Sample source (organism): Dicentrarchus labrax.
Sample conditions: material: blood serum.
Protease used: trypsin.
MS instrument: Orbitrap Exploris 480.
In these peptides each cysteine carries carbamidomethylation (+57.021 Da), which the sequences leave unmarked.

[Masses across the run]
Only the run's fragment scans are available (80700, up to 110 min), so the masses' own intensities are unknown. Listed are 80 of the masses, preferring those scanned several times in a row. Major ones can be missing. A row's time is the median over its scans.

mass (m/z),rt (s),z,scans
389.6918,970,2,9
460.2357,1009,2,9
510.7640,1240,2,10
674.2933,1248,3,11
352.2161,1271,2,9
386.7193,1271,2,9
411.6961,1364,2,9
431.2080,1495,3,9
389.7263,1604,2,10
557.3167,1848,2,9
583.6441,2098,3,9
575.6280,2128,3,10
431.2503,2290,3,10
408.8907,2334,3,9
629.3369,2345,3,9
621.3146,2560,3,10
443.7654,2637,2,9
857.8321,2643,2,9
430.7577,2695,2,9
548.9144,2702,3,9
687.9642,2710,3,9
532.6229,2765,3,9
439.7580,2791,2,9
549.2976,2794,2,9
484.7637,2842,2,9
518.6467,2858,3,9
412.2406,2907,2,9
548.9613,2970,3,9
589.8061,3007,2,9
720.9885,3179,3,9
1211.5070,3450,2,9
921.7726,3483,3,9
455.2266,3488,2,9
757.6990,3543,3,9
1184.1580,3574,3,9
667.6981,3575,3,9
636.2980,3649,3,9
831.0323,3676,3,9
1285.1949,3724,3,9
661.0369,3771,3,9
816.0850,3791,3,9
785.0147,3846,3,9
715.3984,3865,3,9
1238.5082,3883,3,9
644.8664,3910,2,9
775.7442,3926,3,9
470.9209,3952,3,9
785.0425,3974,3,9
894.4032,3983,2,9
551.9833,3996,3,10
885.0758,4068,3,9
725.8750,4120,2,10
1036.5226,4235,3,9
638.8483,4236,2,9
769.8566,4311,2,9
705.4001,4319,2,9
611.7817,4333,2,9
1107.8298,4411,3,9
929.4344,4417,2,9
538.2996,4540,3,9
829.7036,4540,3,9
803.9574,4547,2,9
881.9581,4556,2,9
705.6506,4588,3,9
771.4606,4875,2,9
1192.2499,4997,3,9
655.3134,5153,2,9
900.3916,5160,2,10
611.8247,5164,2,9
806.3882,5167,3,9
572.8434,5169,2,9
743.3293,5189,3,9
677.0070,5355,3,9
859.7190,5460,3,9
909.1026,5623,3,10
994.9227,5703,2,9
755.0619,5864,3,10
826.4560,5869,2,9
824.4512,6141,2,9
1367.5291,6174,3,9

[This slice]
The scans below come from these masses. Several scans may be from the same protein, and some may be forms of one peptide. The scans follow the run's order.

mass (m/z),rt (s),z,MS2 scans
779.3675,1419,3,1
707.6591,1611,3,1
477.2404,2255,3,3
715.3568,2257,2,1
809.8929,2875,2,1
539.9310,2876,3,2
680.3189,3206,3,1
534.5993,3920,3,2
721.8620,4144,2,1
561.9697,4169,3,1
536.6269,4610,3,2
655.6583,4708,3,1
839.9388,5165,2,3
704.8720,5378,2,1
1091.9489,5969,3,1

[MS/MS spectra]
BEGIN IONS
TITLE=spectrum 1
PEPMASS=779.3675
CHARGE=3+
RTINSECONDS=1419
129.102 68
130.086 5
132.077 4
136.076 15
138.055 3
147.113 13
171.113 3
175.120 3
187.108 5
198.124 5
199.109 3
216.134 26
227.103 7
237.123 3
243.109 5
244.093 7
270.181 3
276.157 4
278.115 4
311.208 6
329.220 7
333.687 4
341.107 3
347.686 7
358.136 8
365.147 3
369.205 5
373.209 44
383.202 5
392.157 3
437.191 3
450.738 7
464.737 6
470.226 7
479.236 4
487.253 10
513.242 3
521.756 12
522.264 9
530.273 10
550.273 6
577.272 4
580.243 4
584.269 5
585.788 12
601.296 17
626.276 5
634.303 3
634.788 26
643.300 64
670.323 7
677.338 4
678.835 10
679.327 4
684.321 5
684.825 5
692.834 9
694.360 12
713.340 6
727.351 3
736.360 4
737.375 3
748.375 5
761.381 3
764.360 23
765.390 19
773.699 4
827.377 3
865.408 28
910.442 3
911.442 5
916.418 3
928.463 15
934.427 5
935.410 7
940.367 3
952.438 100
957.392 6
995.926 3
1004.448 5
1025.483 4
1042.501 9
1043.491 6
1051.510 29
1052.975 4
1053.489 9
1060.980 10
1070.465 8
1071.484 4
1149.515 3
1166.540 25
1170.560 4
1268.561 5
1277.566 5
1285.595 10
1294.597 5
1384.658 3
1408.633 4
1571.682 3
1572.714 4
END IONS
Explained peaks:
y1 +K: 147.113
y2 +E: 276.157
y3 +P: 373.209
y3²⁺: 187.108
y4 +N: 487.253
y5 +N: 601.296
y6 +Y: 764.360
y7 +T: 865.408
y8 +S: 952.438
y9 +V: 1051.510
y10 +D: 1166.540
y11 +Q: 1294.597
y12 +N: 1408.633
y13 +Y: 1571.682
y17²⁺: 1004.448
y18²⁺ +L: 1060.980
b2 +SK: 216.134
b3 +L: 329.220
b6 +NNH: 694.360
b6²⁺: 347.686
b7 +A: 765.390
b7²⁺: 383.202
b8 +Y: 928.463
b8²⁺: 464.737
b9 +N: 1042.501
b9²⁺: 521.756
b10 +Q: 1170.560
b10²⁺: 585.788
b11 +D: 1285.595
b11²⁺: 643.300
b12 +V: 1384.658
b12²⁺: 692.834
b13²⁺ +S: 736.360
y1-H2O: 129.102
y1-NH3: 130.086
y4-NH3: 470.226
y5-NH3: 584.269
y8-H2O: 934.427
y8-NH3: 935.410
y10-NH3: 1149.515
y11-NH3: 1277.566
y17-NH3²⁺: 995.926
b2-H2O: 198.124
b2-NH3: 199.109
b3-H2O: 311.208
b6-NH3: 677.338
b7-NH3: 748.375
b8-H2O: 910.442
b8-NH3: 911.442
b9-NH3: 1025.483
b9-NH3²⁺: 513.242
b10-NH3²⁺: 577.272
b11-NH3: 1268.561
b11-H2O²⁺: 634.303
b11-NH3²⁺: 634.788
b12-NH3²⁺: 684.321
b13-H2O²⁺: 727.351
b16-H2O²⁺: 916.418
p-NH3³⁺: 773.699
int(PE): 227.103
int(NQ): 243.109
int(QD): 244.093
int(YN): 278.115
int(NQD): 358.136
int(YNN): 392.157
int(NNHA): 437.191
int(LNNH): 479.236
Imm-Y: 136.076
b12-NH3²⁺ M+1: 684.825
Best match: SKLNNHAYNQDVSTYNNPEK
Reliability: very high, 99%
Source protein: Apolipoprotein Ba (apoba, A0A8C4DSJ0)

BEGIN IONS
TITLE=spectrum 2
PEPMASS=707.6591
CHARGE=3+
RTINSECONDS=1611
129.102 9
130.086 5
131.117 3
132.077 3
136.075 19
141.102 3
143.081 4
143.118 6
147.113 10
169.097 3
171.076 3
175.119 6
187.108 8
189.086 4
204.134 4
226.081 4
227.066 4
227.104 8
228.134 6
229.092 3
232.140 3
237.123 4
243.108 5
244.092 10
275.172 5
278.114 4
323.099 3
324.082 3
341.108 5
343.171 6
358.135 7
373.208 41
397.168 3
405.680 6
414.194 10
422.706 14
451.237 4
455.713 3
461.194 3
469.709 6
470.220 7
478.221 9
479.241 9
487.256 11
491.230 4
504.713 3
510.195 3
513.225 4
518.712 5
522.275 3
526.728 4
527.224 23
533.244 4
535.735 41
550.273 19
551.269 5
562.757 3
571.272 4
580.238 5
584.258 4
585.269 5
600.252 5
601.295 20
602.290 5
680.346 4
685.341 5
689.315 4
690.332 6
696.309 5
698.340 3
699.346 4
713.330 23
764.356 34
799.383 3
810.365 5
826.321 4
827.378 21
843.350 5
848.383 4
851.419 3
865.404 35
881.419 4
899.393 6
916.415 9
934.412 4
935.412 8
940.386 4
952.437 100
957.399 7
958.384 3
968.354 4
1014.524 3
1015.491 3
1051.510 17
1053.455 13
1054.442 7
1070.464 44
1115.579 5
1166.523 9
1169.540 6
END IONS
Against scan 1, the neutral mass is about 215.13 Da lighter. Recurring here: scan 1's y3²⁺, y4, y5, y6, y7, y8, y9 and y10. Moved by the same mass, divided by the ion's charge: that scan's b6 to 479.241 (b4 here), b7 to 550.273 (b5 here), b8 to 713.330 (b6 here), b9 to 827.378 (b7 here), b9²⁺ to 414.194 (b7²⁺ here).
Explained peaks:
y1 +K: 147.113
y3 +PE: 373.208
y3²⁺: 187.108
y4 +N: 487.256
y5 +N: 601.295
y6 +Y: 764.356
y7 +T: 865.404
y8 +S: 952.437
y9 +V: 1051.510
y10 +D: 1166.523
b2 +LN: 228.134
b4 +NH: 479.241
b5 +A: 550.273
b6 +Y: 713.330
b7 +N: 827.378
b7²⁺: 414.194
b8²⁺ +Q: 478.221
b9 +D: 1070.464
b9²⁺: 535.735
b10 +V: 1169.540
b10²⁺: 585.269
y1-H2O: 129.102
y1-NH3: 130.086
y4-NH3: 470.220
y5-NH3: 584.258
y7-NH3: 848.383
y8-H2O: 934.412
y8-NH3: 935.412
b5-NH3: 533.244
b6-NH3: 696.309
b7-NH3: 810.365
b7-NH3²⁺: 405.680
b8-NH3²⁺: 469.709
b9-NH3: 1053.455
b9-H2O²⁺: 526.728
b9-NH3²⁺: 527.224
a5: 522.275
a6: 685.341
a7: 799.383
int(ST-H2O): 171.076
int(ST): 189.086
int(PE): 227.104
int(NN): 229.092
int(NQ): 243.108
int(QD): 244.092
int(YN): 278.114
int(NQD): 358.135
Imm-Y: 136.075
Best match: LNNHAYNQDVSTYNNPEK
Reliability: very high, 99%
Source protein: Apolipoprotein Ba (apoba, A0A8C4DSJ0)

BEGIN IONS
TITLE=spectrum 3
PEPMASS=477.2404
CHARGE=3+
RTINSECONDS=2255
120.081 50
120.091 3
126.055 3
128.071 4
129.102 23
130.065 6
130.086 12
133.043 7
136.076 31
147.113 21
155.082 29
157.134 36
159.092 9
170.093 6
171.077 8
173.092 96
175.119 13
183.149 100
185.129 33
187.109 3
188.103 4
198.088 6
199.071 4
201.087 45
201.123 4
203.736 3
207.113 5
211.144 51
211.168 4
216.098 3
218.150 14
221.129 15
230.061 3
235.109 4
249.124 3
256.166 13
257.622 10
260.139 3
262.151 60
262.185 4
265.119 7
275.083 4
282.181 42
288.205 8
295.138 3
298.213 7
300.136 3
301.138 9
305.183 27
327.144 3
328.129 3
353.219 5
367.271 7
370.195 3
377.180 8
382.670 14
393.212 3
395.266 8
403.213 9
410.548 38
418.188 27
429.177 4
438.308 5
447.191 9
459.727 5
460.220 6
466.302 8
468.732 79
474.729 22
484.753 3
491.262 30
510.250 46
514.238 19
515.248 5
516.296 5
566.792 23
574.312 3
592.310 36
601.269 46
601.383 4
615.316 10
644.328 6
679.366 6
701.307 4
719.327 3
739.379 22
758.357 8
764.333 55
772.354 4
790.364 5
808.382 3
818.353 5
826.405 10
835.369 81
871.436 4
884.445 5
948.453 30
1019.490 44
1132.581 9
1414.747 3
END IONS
Explained peaks:
y1 +R: 175.119
y2 +S: 262.151
y3 +D: 377.180
y4 +H: 514.238
y4²⁺: 257.622
y5 +S: 601.269
y5²⁺: 301.138
y6 +Y: 764.333
y6²⁺: 382.670
y7 +A: 835.369
y7²⁺: 418.188
y8 +L: 948.453
y8²⁺: 474.729
y9 +A: 1019.490
y9²⁺: 510.250
y10 +L: 1132.581
y10²⁺: 566.792
y11²⁺ +P: 615.316
y11³⁺: 410.548
b2 +AE: 201.087
b4-H2O: 393.212
a2: 173.092
int(LA-CO): 157.134
int(PL-CO): 183.149
int(LA): 185.129
int(AY-CO): 207.113
int(PL): 211.144
int(AY): 235.109
int(ALA): 256.166
int(PLA): 282.181
int(LAL): 298.213
int(PLAL): 395.266
int(PLALA): 466.302
Imm-Y: 136.076
Best match: AEPLALAYSHDSR
Reliability: very high, 99%
Source protein: Apolipoprotein Ba (apoba, A0A8C4DSJ0)
Probably co-isolated: QSFTWSAK, 2+, precursor 477.74. Ions: y1 147.113, b2 216.098, y2 218.150, y3 305.183, y4 491.262, y5 592.310, y6 739.379, y7 826.405

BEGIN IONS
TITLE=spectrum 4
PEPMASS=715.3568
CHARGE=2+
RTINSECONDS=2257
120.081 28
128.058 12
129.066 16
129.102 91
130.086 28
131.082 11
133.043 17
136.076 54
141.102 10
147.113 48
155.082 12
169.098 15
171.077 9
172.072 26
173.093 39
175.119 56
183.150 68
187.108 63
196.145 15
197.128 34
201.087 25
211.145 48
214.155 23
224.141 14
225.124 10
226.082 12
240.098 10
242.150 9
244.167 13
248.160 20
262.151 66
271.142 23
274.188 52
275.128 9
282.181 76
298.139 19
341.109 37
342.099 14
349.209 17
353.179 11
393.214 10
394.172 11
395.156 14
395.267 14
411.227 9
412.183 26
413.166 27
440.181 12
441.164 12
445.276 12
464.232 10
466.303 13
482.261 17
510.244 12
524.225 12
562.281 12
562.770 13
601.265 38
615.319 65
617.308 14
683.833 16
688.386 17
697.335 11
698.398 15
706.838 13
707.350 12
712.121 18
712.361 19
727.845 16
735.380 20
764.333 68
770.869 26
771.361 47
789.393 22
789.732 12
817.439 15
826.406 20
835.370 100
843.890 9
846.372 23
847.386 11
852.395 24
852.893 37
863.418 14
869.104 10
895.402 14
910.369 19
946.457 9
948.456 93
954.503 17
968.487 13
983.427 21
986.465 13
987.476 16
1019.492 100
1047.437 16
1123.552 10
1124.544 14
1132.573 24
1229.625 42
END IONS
Same neutral mass as scan 3, in a different charge state and at about the same time. Recurring here: that scan's y5, y6, y7, y8, y9, y9²⁺, y10 and y11²⁺.
Explained peaks:
y1 +R: 175.119
y2 +S: 262.151
y5 +SHD: 601.265
y6 +Y: 764.333
y7 +A: 835.370
y8 +L: 948.456
y9 +A: 1019.492
y9²⁺: 510.244
y10 +L: 1132.573
y11 +P: 1229.625
y11²⁺: 615.319
b2 +AE: 201.087
b3 +P: 298.139
b4 +L: 411.227
b5 +A: 482.261
b4-H2O: 393.214
a2: 173.093
p-NH3²⁺: 706.838
int(PLA): 282.181
int(PLAL): 395.267
int(PLALA): 466.303
Imm-Y: 136.076
Best match: AEPLALAYSHDSR
Reliability: very high, 99%
Source protein: Apolipoprotein Ba (apoba, A0A8C4DSJ0)

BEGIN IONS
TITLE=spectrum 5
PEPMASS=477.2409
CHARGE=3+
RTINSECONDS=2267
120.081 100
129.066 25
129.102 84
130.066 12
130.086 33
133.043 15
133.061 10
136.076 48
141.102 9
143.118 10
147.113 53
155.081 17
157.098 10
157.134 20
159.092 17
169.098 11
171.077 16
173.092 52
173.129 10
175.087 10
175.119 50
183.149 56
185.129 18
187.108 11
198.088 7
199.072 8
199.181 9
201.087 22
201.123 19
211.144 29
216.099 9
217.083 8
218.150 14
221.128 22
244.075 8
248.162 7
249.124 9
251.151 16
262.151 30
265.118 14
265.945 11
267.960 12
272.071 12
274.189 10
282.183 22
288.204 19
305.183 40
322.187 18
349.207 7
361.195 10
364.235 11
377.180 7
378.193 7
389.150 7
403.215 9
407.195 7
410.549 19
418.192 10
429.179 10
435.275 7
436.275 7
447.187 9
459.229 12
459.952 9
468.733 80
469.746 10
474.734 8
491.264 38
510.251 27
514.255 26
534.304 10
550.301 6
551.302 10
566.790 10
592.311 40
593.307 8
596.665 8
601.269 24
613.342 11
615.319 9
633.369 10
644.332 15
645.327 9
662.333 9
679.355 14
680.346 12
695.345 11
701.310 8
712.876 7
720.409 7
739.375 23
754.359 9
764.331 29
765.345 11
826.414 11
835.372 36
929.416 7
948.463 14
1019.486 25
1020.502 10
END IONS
Same precursor as scan 3 and at about the same time. Recurring here: scan 3's y7²⁺, y8, y8²⁺, y9, y9²⁺, y10²⁺, y11²⁺ and y11³⁺.
Explained peaks:
y1 +R: 175.119
y2 +S: 262.151
y3 +D: 377.180
y5 +SH: 601.269
y6 +Y: 764.331
y7 +A: 835.372
y7²⁺: 418.192
y8 +L: 948.463
y8²⁺: 474.734
y9 +A: 1019.486
y9²⁺: 510.251
y10²⁺ +L: 566.790
y11²⁺ +P: 615.319
y11³⁺: 410.549
b2 +AE: 201.087
a2: 173.092
int(PLA): 282.183
Imm-Y: 136.076
Best match: AEPLALAYSHDSR
Reliability: very high, 99%
Source protein: Apolipoprotein Ba (apoba, A0A8C4DSJ0)
Probably co-isolated: QSFTWSAK, 2+, precursor 477.74. Ions: y1 147.113, b2 216.099, y2 218.150, y3 305.183, y4 491.264, y5 592.311, y6 739.375, y7 826.414

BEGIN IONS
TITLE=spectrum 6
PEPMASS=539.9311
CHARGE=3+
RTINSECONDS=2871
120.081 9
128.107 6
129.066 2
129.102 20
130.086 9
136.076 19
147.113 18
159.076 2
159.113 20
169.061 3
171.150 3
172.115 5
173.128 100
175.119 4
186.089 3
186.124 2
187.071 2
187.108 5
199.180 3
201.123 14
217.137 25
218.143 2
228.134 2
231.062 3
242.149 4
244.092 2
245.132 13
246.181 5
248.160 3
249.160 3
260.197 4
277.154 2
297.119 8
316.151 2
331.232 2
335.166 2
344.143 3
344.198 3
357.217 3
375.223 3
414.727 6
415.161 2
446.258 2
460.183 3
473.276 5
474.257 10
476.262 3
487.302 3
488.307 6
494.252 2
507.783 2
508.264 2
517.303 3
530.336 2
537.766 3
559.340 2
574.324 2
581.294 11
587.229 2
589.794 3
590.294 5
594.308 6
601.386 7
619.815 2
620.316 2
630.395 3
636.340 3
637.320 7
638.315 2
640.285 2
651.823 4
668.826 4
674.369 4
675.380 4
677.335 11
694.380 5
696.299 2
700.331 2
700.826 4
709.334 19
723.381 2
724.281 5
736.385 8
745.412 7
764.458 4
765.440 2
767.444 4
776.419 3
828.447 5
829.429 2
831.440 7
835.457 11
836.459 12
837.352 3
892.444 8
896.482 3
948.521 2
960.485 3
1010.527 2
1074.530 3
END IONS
Explained peaks:
y1 +K: 147.113
y2 +L: 260.197
y5 +SSM[+15.9949]: 581.294
y6 +I: 694.380
y7 +H: 831.440
y8 +E: 960.485
y9 +N: 1074.530
y9²⁺: 537.766
y10²⁺ +L: 594.308
y11²⁺ +D: 651.823
y12²⁺ +D: 709.334
b2 +SI: 201.123
b3 +D: 316.151
y1-H2O: 129.102
y1-NH3: 130.086
y7-CH4SO: 767.444
y8-CH4SO: 896.482
y9-CH4SO: 1010.527
y12-CH4SO²⁺: 677.335
y12-H2O²⁺: 700.331
y12-NH3²⁺: 700.826
a2: 173.128
int(IDD): 344.143
Best match: SIDDLNEHISSM[+15.9949]LK
Reliability: very high, 99%
Source protein: Apolipoprotein Ba (apoba, A0A8C4DSJ0)

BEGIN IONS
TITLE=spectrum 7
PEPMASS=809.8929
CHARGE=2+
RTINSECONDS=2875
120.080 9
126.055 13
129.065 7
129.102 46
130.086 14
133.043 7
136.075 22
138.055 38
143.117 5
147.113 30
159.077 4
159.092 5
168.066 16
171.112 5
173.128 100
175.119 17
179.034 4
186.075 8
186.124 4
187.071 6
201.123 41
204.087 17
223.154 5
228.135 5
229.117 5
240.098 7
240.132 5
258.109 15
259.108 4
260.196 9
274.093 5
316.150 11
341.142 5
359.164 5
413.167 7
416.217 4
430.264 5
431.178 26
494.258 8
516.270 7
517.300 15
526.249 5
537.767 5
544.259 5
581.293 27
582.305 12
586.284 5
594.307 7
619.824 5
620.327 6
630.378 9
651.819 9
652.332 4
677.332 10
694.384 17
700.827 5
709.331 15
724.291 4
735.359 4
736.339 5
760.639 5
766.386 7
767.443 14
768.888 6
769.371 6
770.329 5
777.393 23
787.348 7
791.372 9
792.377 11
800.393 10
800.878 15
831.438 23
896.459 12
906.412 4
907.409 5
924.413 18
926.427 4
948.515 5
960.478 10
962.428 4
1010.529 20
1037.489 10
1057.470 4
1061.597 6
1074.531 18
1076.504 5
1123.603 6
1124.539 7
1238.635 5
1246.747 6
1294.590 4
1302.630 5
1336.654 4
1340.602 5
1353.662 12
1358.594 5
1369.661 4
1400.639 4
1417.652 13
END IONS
Explained peaks:
y1 +K: 147.113
y2 +L: 260.196
y4 +SM[+15.9949]: 494.258
y5 +S: 581.293
y6 +I: 694.384
y7 +H: 831.438
y7²⁺: 416.217
y8 +E: 960.478
y9 +N: 1074.531
y9²⁺: 537.767
y10²⁺ +L: 594.307
y11 +D: 1302.630
y11²⁺: 651.819
y12 +D: 1417.652
y12²⁺: 709.331
b2 +SI: 201.123
b3 +D: 316.150
b4 +D: 431.178
b5 +L: 544.259
b7 +NE: 787.348
b8 +H: 924.413
b9 +I: 1037.489
b10 +S: 1124.539
b12 +SM[+15.9949]: 1358.594
b13²⁺ +L: 736.339
y1-H2O: 129.102
y1-NH3: 130.086
y4-CH4SO: 430.264
y5-CH4SO: 517.300
y6-CH4SO: 630.378
y7-CH4SO: 767.443
y9-CH4SO: 1010.529
y10-CH4SO: 1123.603
y11-CH4SO: 1238.635
y11-CH4SO²⁺: 619.824
y12-CH4SO: 1353.662
y12-NH3: 1400.639
y12-CH4SO²⁺: 677.332
y12-NH3²⁺: 700.827
b4-H2O: 413.167
b5-H2O: 526.249
b7-NH3: 770.329
b12-CH4SO: 1294.590
a2: 173.128
p-CH4SO²⁺: 777.393
p-H2O²⁺: 800.393
p-NH3²⁺: 800.878
int(LN): 228.135
int(ID): 229.117
y11-CH4SO²⁺ M+1: 620.327
Best match: SIDDLNEHISSM[+15.9949]LK as its M+1 isotope
Reliability: very high, 99%
Source protein: Apolipoprotein Ba (apoba, A0A8C4DSJ0)

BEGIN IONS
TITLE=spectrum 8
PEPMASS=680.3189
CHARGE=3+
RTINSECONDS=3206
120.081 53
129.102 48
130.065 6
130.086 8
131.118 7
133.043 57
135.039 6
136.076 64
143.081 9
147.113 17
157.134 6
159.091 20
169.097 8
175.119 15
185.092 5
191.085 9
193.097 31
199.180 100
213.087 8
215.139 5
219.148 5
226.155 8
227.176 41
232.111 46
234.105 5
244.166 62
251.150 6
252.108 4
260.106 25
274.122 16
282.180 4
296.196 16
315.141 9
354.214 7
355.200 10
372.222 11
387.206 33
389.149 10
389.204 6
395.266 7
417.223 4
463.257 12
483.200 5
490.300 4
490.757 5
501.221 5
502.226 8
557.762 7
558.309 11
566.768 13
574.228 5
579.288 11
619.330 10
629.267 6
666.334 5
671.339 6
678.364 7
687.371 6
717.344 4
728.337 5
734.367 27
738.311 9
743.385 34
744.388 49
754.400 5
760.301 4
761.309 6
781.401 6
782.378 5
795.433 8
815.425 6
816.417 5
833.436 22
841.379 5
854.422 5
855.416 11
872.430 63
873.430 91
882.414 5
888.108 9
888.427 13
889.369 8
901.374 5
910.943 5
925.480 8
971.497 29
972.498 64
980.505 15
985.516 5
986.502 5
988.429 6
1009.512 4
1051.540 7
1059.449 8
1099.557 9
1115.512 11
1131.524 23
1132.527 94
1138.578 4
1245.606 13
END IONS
Explained peaks:
y1 +K: 147.113
y4 +TNK: 490.300
y5 +E: 619.330
y6 +D: 734.367
y7 +V: 833.436
y7²⁺: 417.223
y8 +F: 980.505
y8²⁺: 490.757
y9 +A: 1051.540
y10 +S: 1138.578
y13²⁺ +FDY: 782.378
y15²⁺ +KE: 910.943
b6: 738.311
b7 +Y: 901.374
b9 +SA: 1059.449
y1-H2O: 129.102
y1-NH3: 130.086
y3-NH3: 372.222
y6-NH3: 717.344
y7-H2O: 815.425
y7-NH3: 816.417
a2: 191.085
Imm-F: 120.081
Imm-Y: 136.076
Best match: SMKEFDYSAFVDETNKK
Reliability: very high, 99%
Source protein: Apolipoprotein Ba (apoba, A0A8C4DSJ0)
Probably co-isolated: ILCVEGQWQPK, 2+, precursor 679.35. Ions: b2 227.176, y2 244.166, b3 387.206, y6 743.385, y7 872.430, y8 971.497, y9 1131.524

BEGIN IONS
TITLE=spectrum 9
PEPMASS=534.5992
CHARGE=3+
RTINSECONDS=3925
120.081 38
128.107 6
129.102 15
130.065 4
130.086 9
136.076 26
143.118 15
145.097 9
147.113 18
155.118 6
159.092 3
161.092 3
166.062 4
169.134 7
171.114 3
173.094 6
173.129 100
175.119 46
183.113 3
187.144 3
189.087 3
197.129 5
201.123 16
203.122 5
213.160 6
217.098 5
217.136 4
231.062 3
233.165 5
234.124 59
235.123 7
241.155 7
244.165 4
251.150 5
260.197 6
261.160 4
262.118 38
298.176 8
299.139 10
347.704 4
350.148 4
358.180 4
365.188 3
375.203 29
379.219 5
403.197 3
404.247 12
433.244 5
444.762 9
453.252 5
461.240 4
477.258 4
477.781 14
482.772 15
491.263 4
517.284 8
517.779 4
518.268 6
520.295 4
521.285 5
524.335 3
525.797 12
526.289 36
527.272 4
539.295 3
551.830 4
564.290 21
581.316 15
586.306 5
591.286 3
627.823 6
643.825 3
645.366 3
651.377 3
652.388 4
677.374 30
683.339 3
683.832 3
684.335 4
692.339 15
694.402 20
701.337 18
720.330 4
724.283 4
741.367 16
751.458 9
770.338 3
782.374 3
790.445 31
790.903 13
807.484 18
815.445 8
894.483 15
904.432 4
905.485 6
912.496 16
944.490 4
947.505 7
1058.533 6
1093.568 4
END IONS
Against scan 6, this peptide measures about 16.00 Da lighter. The peaks in common include scan 6's b2, y1 and y2. Shifted by that mass, divided by the ion's charge: that scan's y7 to 815.445, y8 to 944.490, y9 to 1058.533, y10²⁺ to 586.306, y11²⁺ to 643.825.
Explained peaks:
y1 +K: 147.113
y2 +L: 260.197
y7: 815.445
y8 +E: 944.490
y9 +N: 1058.533
y10²⁺ +L: 586.306
y11²⁺ +D: 643.825
y12²⁺ +D: 701.337
b2 +SI: 201.123
y1-H2O: 129.102
y1-NH3: 130.086
y4-NH3: 461.240
y12-H2O²⁺: 692.339
b2-H2O: 183.113
a2: 173.129
Best match: SIDDLNEHISSMLK
Reliability: very high, 99%
Source protein: Apolipoprotein Ba (apoba, A0A8C4DSJ0)

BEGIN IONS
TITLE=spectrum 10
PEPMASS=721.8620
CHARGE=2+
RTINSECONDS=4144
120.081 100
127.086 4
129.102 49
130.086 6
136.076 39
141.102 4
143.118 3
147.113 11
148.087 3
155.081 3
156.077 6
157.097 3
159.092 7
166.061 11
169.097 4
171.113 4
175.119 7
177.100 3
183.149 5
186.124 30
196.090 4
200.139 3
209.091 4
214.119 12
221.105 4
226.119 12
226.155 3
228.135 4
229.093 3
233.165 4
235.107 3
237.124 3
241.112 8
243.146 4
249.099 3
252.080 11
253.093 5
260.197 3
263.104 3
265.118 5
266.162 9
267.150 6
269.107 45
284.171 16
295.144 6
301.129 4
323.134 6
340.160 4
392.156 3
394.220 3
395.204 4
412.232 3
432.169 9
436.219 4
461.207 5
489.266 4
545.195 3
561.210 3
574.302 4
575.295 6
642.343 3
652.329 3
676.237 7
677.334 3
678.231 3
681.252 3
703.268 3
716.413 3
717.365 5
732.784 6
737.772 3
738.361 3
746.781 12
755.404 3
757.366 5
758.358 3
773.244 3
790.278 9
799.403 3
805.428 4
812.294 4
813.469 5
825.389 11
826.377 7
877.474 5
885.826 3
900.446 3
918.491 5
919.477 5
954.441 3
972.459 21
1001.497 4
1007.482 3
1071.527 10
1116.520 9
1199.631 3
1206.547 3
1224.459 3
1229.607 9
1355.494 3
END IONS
Explained peaks:
y1 +K: 147.113
y2 +I: 260.197
y4 +ND: 489.266
y5 +Y: 652.329
y6 +F: 799.403
y7 +T: 900.446
y8 +T: 1001.497
y9 +D: 1116.520
y10 +I: 1229.607
b2 +NV: 214.119
y1-H2O: 129.102
y1-NH3: 130.086
a2: 186.124
Imm-F: 120.081
Imm-Y: 136.076
Best match: NVIDTTFYNDIK
Reliability: very high, 99%
Source protein: Apolipoprotein Ba (apoba, A0A8C4DSJ0)

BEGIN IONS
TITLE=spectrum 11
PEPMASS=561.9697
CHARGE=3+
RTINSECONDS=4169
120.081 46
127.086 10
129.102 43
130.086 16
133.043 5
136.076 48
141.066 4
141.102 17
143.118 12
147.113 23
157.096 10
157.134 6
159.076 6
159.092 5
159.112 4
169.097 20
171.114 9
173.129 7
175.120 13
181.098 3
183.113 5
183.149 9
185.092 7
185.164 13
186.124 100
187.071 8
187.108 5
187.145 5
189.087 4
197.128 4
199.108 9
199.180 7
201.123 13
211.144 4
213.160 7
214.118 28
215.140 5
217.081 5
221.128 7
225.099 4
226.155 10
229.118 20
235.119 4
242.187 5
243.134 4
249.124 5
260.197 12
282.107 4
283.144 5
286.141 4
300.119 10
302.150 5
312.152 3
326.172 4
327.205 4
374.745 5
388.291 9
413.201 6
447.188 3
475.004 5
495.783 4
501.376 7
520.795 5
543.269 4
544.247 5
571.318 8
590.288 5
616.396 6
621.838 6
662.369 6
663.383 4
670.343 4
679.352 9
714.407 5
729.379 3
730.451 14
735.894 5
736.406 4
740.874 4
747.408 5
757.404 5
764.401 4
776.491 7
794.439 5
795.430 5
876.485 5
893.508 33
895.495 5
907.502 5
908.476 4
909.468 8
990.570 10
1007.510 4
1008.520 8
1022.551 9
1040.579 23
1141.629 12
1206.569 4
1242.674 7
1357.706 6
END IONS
Compared with scan 10, the neutral mass is about 241.18 Da heavier. Shared peaks include scan 10's b2, y1 and y2. Moved by the same mass: scan 10's y4 to 730.451 (y6 here), y5 to 893.508 (y7 here), y6 to 1040.579 (y8 here), y7 to 1141.629 (y9 here), y8 to 1242.674 (y10 here).
Explained peaks:
y1 +K: 147.113
y2 +L: 260.197
y3 +K: 388.291
y4 +I: 501.376
y5 +D: 616.396
y6 +N: 730.451
y7 +Y: 893.508
y8 +F: 1040.579
y8²⁺: 520.795
y9 +T: 1141.629
y9²⁺: 571.318
y10 +T: 1242.674
y10²⁺: 621.838
y11 +D: 1357.706
y11²⁺: 679.352
y12²⁺ +I: 735.894
b2 +NV: 214.118
b3 +I: 327.205
b5 +DT: 543.269
y1-H2O: 129.102
y1-NH3: 130.086
y2-H2O: 242.187
y7-NH3: 876.485
y8-H2O: 1022.551
y11-H2O²⁺: 670.343
a2: 186.124
int(VI-CO): 185.164
int(DT-CO): 189.087
int(ID-CO): 201.123
int(VI): 213.160
int(DT): 217.081
int(TF-CO): 221.128
int(ID): 229.118
int(TF): 249.124
Imm-F: 120.081
Imm-Y: 136.076
Best match: NVIDTTFYNDIKLK
Reliability: very high, 99%
Source protein: Apolipoprotein Ba (apoba, A0A8C4DSJ0)

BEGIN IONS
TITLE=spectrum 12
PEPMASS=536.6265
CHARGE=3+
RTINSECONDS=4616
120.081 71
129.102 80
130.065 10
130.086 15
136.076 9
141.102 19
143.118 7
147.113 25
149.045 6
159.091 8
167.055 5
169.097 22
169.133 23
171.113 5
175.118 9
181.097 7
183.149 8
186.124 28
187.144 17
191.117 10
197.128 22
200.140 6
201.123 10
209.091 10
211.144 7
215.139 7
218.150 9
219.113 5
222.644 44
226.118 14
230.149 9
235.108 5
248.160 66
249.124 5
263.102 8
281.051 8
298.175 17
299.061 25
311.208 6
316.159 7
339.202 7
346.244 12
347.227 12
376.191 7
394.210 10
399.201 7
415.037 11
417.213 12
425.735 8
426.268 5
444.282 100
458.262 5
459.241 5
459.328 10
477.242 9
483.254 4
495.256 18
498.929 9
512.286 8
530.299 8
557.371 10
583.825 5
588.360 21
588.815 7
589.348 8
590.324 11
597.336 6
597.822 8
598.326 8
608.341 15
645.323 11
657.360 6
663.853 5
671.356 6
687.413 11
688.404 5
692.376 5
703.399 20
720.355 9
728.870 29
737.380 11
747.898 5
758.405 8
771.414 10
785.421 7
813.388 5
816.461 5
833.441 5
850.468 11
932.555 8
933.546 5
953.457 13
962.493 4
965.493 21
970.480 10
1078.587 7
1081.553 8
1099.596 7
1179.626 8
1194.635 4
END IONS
Explained peaks:
y1 +K: 147.113
y2 +A: 218.150
y3 +K: 346.244
y4 +I: 459.328
y6 +DE: 703.399
y7 +F: 850.468
y7²⁺: 425.735
y8 +D: 965.493
y8²⁺: 483.254
y9 +I: 1078.587
y10 +T: 1179.626
y10²⁺: 590.324
y11²⁺ +F: 663.853
y13²⁺ +PA: 747.898
b2 +IP: 211.144
b5 +AFT: 530.299
b7 +ID: 758.405
y1-H2O: 129.102
y1-NH3: 130.086
y2-H2O: 200.140
y2-NH3: 201.123
y7-NH3: 833.441
b5-H2O: 512.286
a2: 183.149
int(PAFT): 417.213
int(PAFTID): 645.323
Imm-F: 120.081
Best match: IPAFTIDFDEIKAK
Reliability: very high, 99%
Source protein: Apolipoprotein Ba (apoba, A0A8C4DSJ0)

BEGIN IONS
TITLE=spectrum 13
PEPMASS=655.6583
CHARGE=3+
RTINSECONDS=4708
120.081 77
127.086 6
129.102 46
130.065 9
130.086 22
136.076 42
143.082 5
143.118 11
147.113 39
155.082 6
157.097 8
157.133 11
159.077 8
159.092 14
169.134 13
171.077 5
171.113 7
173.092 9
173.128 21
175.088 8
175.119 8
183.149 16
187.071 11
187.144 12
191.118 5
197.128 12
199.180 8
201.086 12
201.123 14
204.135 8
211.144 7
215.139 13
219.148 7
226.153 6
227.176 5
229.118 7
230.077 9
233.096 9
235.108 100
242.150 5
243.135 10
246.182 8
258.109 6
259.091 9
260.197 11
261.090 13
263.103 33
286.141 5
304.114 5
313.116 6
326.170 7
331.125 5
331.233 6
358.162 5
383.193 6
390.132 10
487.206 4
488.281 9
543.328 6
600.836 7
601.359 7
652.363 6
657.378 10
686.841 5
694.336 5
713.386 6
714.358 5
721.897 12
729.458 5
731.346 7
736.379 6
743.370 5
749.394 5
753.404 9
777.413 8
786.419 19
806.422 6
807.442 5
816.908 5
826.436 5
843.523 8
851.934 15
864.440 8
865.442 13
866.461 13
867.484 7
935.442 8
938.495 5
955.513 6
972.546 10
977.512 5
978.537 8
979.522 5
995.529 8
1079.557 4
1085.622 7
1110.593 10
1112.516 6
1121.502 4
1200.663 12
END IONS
Explained peaks:
y1 +K: 147.113
y2 +V: 246.182
y4 +NQ: 488.281
y5 +I: 601.359
y6 +K: 729.458
y8 +EN: 972.546
y9 +L: 1085.622
y9²⁺: 543.328
y10 +D: 1200.663
y10²⁺: 600.836
y11²⁺ +I: 657.378
y12²⁺ +E: 721.897
y13²⁺ +E: 786.419
y14²⁺ +M: 851.934
b2 +DF: 263.103
y1-H2O: 129.102
y1-NH3: 130.086
y8-NH3: 955.513
y12-NH3²⁺: 713.386
y13-H2O²⁺: 777.413
a2: 235.108
int(EID): 358.162
int(MEE): 390.132
int(EEID): 487.206
Imm-F: 120.081
Best match: DFMEEIDLENKINQVK
Reliability: very high, 99%
Source protein: Apolipoprotein Ba (apoba, A0A8C4DSJ0)

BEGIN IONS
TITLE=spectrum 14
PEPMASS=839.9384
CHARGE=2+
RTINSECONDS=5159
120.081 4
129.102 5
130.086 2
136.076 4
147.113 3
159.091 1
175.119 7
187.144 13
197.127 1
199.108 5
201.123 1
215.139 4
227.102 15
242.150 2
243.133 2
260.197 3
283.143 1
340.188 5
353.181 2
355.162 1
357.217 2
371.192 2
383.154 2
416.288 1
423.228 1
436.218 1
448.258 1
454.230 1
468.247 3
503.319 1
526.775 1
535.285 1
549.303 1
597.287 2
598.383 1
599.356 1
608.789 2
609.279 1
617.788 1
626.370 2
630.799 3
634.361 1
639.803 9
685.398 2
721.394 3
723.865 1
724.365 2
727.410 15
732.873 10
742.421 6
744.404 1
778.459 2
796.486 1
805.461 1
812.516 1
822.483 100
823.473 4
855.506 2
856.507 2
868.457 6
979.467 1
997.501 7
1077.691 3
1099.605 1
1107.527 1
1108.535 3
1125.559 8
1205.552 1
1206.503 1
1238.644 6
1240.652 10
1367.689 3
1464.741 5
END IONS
Explained peaks:
y1 +K: 147.113
y2 +L: 260.197
y4 +GV: 416.288
y5 +S: 503.319
y6 +M: 634.361
y7 +S: 721.394
y8 +F: 868.457
y9 +E: 997.501
y10 +Q: 1125.559
y11 +I: 1238.644
y12 +E: 1367.689
y13 +P: 1464.741
y13²⁺: 732.873
b2 +TL: 215.139
y1-H2O: 129.102
y1-NH3: 130.086
y10-NH3: 1108.535
y13-H2O²⁺: 723.865
y13-NH3²⁺: 724.365
b2-H2O: 197.127
b4-H2O: 423.228
a2: 187.144
int(LPE): 340.188
int(EIQ-H2O): 353.181
int(EIQ): 371.192
int(PEIQ): 468.247
int(PEIQE): 597.287
Imm-F: 120.081
Best match: TLPEIQEFSMSGVLK
Reliability: very high, 99%
Source protein: Apolipoprotein Ba (apoba, A0A8C4DSJ0)

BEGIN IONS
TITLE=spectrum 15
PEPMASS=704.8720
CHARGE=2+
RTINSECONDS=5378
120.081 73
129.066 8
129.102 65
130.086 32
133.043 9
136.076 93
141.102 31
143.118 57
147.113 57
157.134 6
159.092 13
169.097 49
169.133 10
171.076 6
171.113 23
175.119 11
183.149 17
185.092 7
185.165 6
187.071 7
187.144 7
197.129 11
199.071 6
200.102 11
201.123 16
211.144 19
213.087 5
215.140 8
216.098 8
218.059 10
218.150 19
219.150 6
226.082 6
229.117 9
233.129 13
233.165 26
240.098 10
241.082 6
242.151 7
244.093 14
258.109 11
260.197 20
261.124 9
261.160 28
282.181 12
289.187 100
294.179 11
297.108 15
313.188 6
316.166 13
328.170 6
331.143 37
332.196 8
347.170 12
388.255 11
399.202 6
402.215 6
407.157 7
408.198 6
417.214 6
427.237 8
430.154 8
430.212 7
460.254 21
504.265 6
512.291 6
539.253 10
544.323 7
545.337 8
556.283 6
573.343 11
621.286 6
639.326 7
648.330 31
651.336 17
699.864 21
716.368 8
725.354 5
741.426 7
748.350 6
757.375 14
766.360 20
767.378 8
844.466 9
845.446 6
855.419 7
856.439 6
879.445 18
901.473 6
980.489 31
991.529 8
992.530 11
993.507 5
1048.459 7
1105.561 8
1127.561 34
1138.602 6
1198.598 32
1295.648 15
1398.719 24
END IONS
Relative to scan 12, this peptide measures about 199.13 Da lighter. Shared peaks include that scan's b2 and y1. Moved by the same mass: that scan's y4 to 260.197 (y2 here), y6 to 504.265 (y4 here), y7 to 651.336 (y5 here), y8 to 766.360 (y6 here), y9 to 879.445 (y7 here).
Explained peaks:
y1 +K: 147.113
y2 +I: 260.197
y4 +DE: 504.265
y5 +F: 651.336
y6 +D: 766.360
y7 +I: 879.445
y8 +T: 980.489
y9 +F: 1127.561
y10 +A: 1198.598
y11 +P: 1295.648
y11²⁺: 648.330
b2 +IP: 211.144
b3 +A: 282.181
y1-H2O: 129.102
y1-NH3: 130.086
y6-H2O: 748.350
y11-H2O²⁺: 639.326
b5-H2O: 512.291
a2: 183.149
int(PAF): 316.166
int(PAFT): 417.214
Imm-F: 120.081
Best match: IPAFTIDFDEIK
Reliability: very high, 99%
Source protein: Apolipoprotein Ba (apoba, A0A8C4DSJ0)

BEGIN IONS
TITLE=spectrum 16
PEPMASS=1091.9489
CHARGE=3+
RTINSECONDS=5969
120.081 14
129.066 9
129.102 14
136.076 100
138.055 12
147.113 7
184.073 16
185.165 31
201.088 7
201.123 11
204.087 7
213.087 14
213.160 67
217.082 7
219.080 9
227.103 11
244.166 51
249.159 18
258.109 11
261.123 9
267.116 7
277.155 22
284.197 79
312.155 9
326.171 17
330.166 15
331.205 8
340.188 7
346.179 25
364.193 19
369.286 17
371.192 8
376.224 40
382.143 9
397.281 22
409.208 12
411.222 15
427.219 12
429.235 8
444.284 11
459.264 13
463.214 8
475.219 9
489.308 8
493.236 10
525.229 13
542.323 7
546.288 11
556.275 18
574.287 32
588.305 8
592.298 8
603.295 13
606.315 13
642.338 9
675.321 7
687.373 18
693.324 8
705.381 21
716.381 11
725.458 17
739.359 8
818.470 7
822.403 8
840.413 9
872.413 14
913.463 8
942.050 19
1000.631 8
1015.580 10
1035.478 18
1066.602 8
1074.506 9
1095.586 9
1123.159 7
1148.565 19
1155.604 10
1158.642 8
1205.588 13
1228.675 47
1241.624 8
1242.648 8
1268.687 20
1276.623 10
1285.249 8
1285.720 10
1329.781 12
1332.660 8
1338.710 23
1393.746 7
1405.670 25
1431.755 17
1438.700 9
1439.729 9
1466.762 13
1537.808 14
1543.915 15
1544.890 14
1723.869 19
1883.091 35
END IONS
Explained peaks:
y1 +K: 147.113
y2 +P: 244.166
y4 +SI: 444.284
y7 +PAI: 725.458
y9 +KF: 1000.631
y12 +SEI: 1329.781
y14 +TL: 1543.915
y17 +PEI: 1883.091
y17²⁺: 942.050
y18²⁺ +F: 1015.580
y22²⁺: 1228.675
y23²⁺ +L: 1285.249
b2 +VL: 213.160
b3 +Y: 376.224
b4 +L: 489.308
b6 +SE: 705.381
b7 +L: 818.470
y1-H2O: 129.102
b6-H2O: 687.373
a2: 185.165
int(LSE-H2O): 312.155
int(LPD): 326.171
int(LSE): 330.166
int(ELP): 340.188
int(TFP): 346.179
int(SELP): 427.219
int(LTFP): 459.264
int(TFPE): 475.219
int(PDLTF): 574.287
Imm-F: 120.081
Imm-Y: 136.076
Best match: VLYLSELPDLTFPEITLSEIKFPAISIPK
Reliability: very high, 99%
Source protein: Apolipoprotein Ba (apoba, A0A8C4DSJ0)

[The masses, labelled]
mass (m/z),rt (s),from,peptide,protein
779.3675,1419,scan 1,SKLNNHAYNQDVSTYNNPEK,apoba
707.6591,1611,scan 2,LNNHAYNQDVSTYNNPEK,apoba
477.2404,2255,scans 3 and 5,AEPLALAYSHDSR,apoba
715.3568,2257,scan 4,AEPLALAYSHDSR,apoba
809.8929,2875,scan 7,SIDDLNEHISSM[+15.9949]LK as its M+1 isotope,apoba
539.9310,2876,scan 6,SIDDLNEHISSM[+15.9949]LK,apoba
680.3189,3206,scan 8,SMKEFDYSAFVDETNKK,apoba
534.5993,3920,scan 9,SIDDLNEHISSMLK,apoba
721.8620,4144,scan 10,NVIDTTFYNDIK,apoba
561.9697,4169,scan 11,NVIDTTFYNDIKLK,apoba
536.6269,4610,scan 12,IPAFTIDFDEIKAK,apoba
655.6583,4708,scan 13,DFMEEIDLENKINQVK,apoba
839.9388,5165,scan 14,TLPEIQEFSMSGVLK,apoba
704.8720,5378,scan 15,IPAFTIDFDEIK,apoba
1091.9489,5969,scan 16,VLYLSELPDLTFPEITLSEIKFPAISIPK,apoba

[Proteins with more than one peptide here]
- Scans 1, 2, 3, 4, 5, 6, 7, 8, 9, 10, 11, 12, 13, 14, 15 and 16: 12 peptides of Apolipoprotein Ba (apoba, A0A8C4DSJ0). These scans cover residues 1915-1927, 1964-1983, 2006-2020, 2085-2100, 2373-2403, 2459-2472, 2597-2610 and 2637-2665 of its 4412 residues.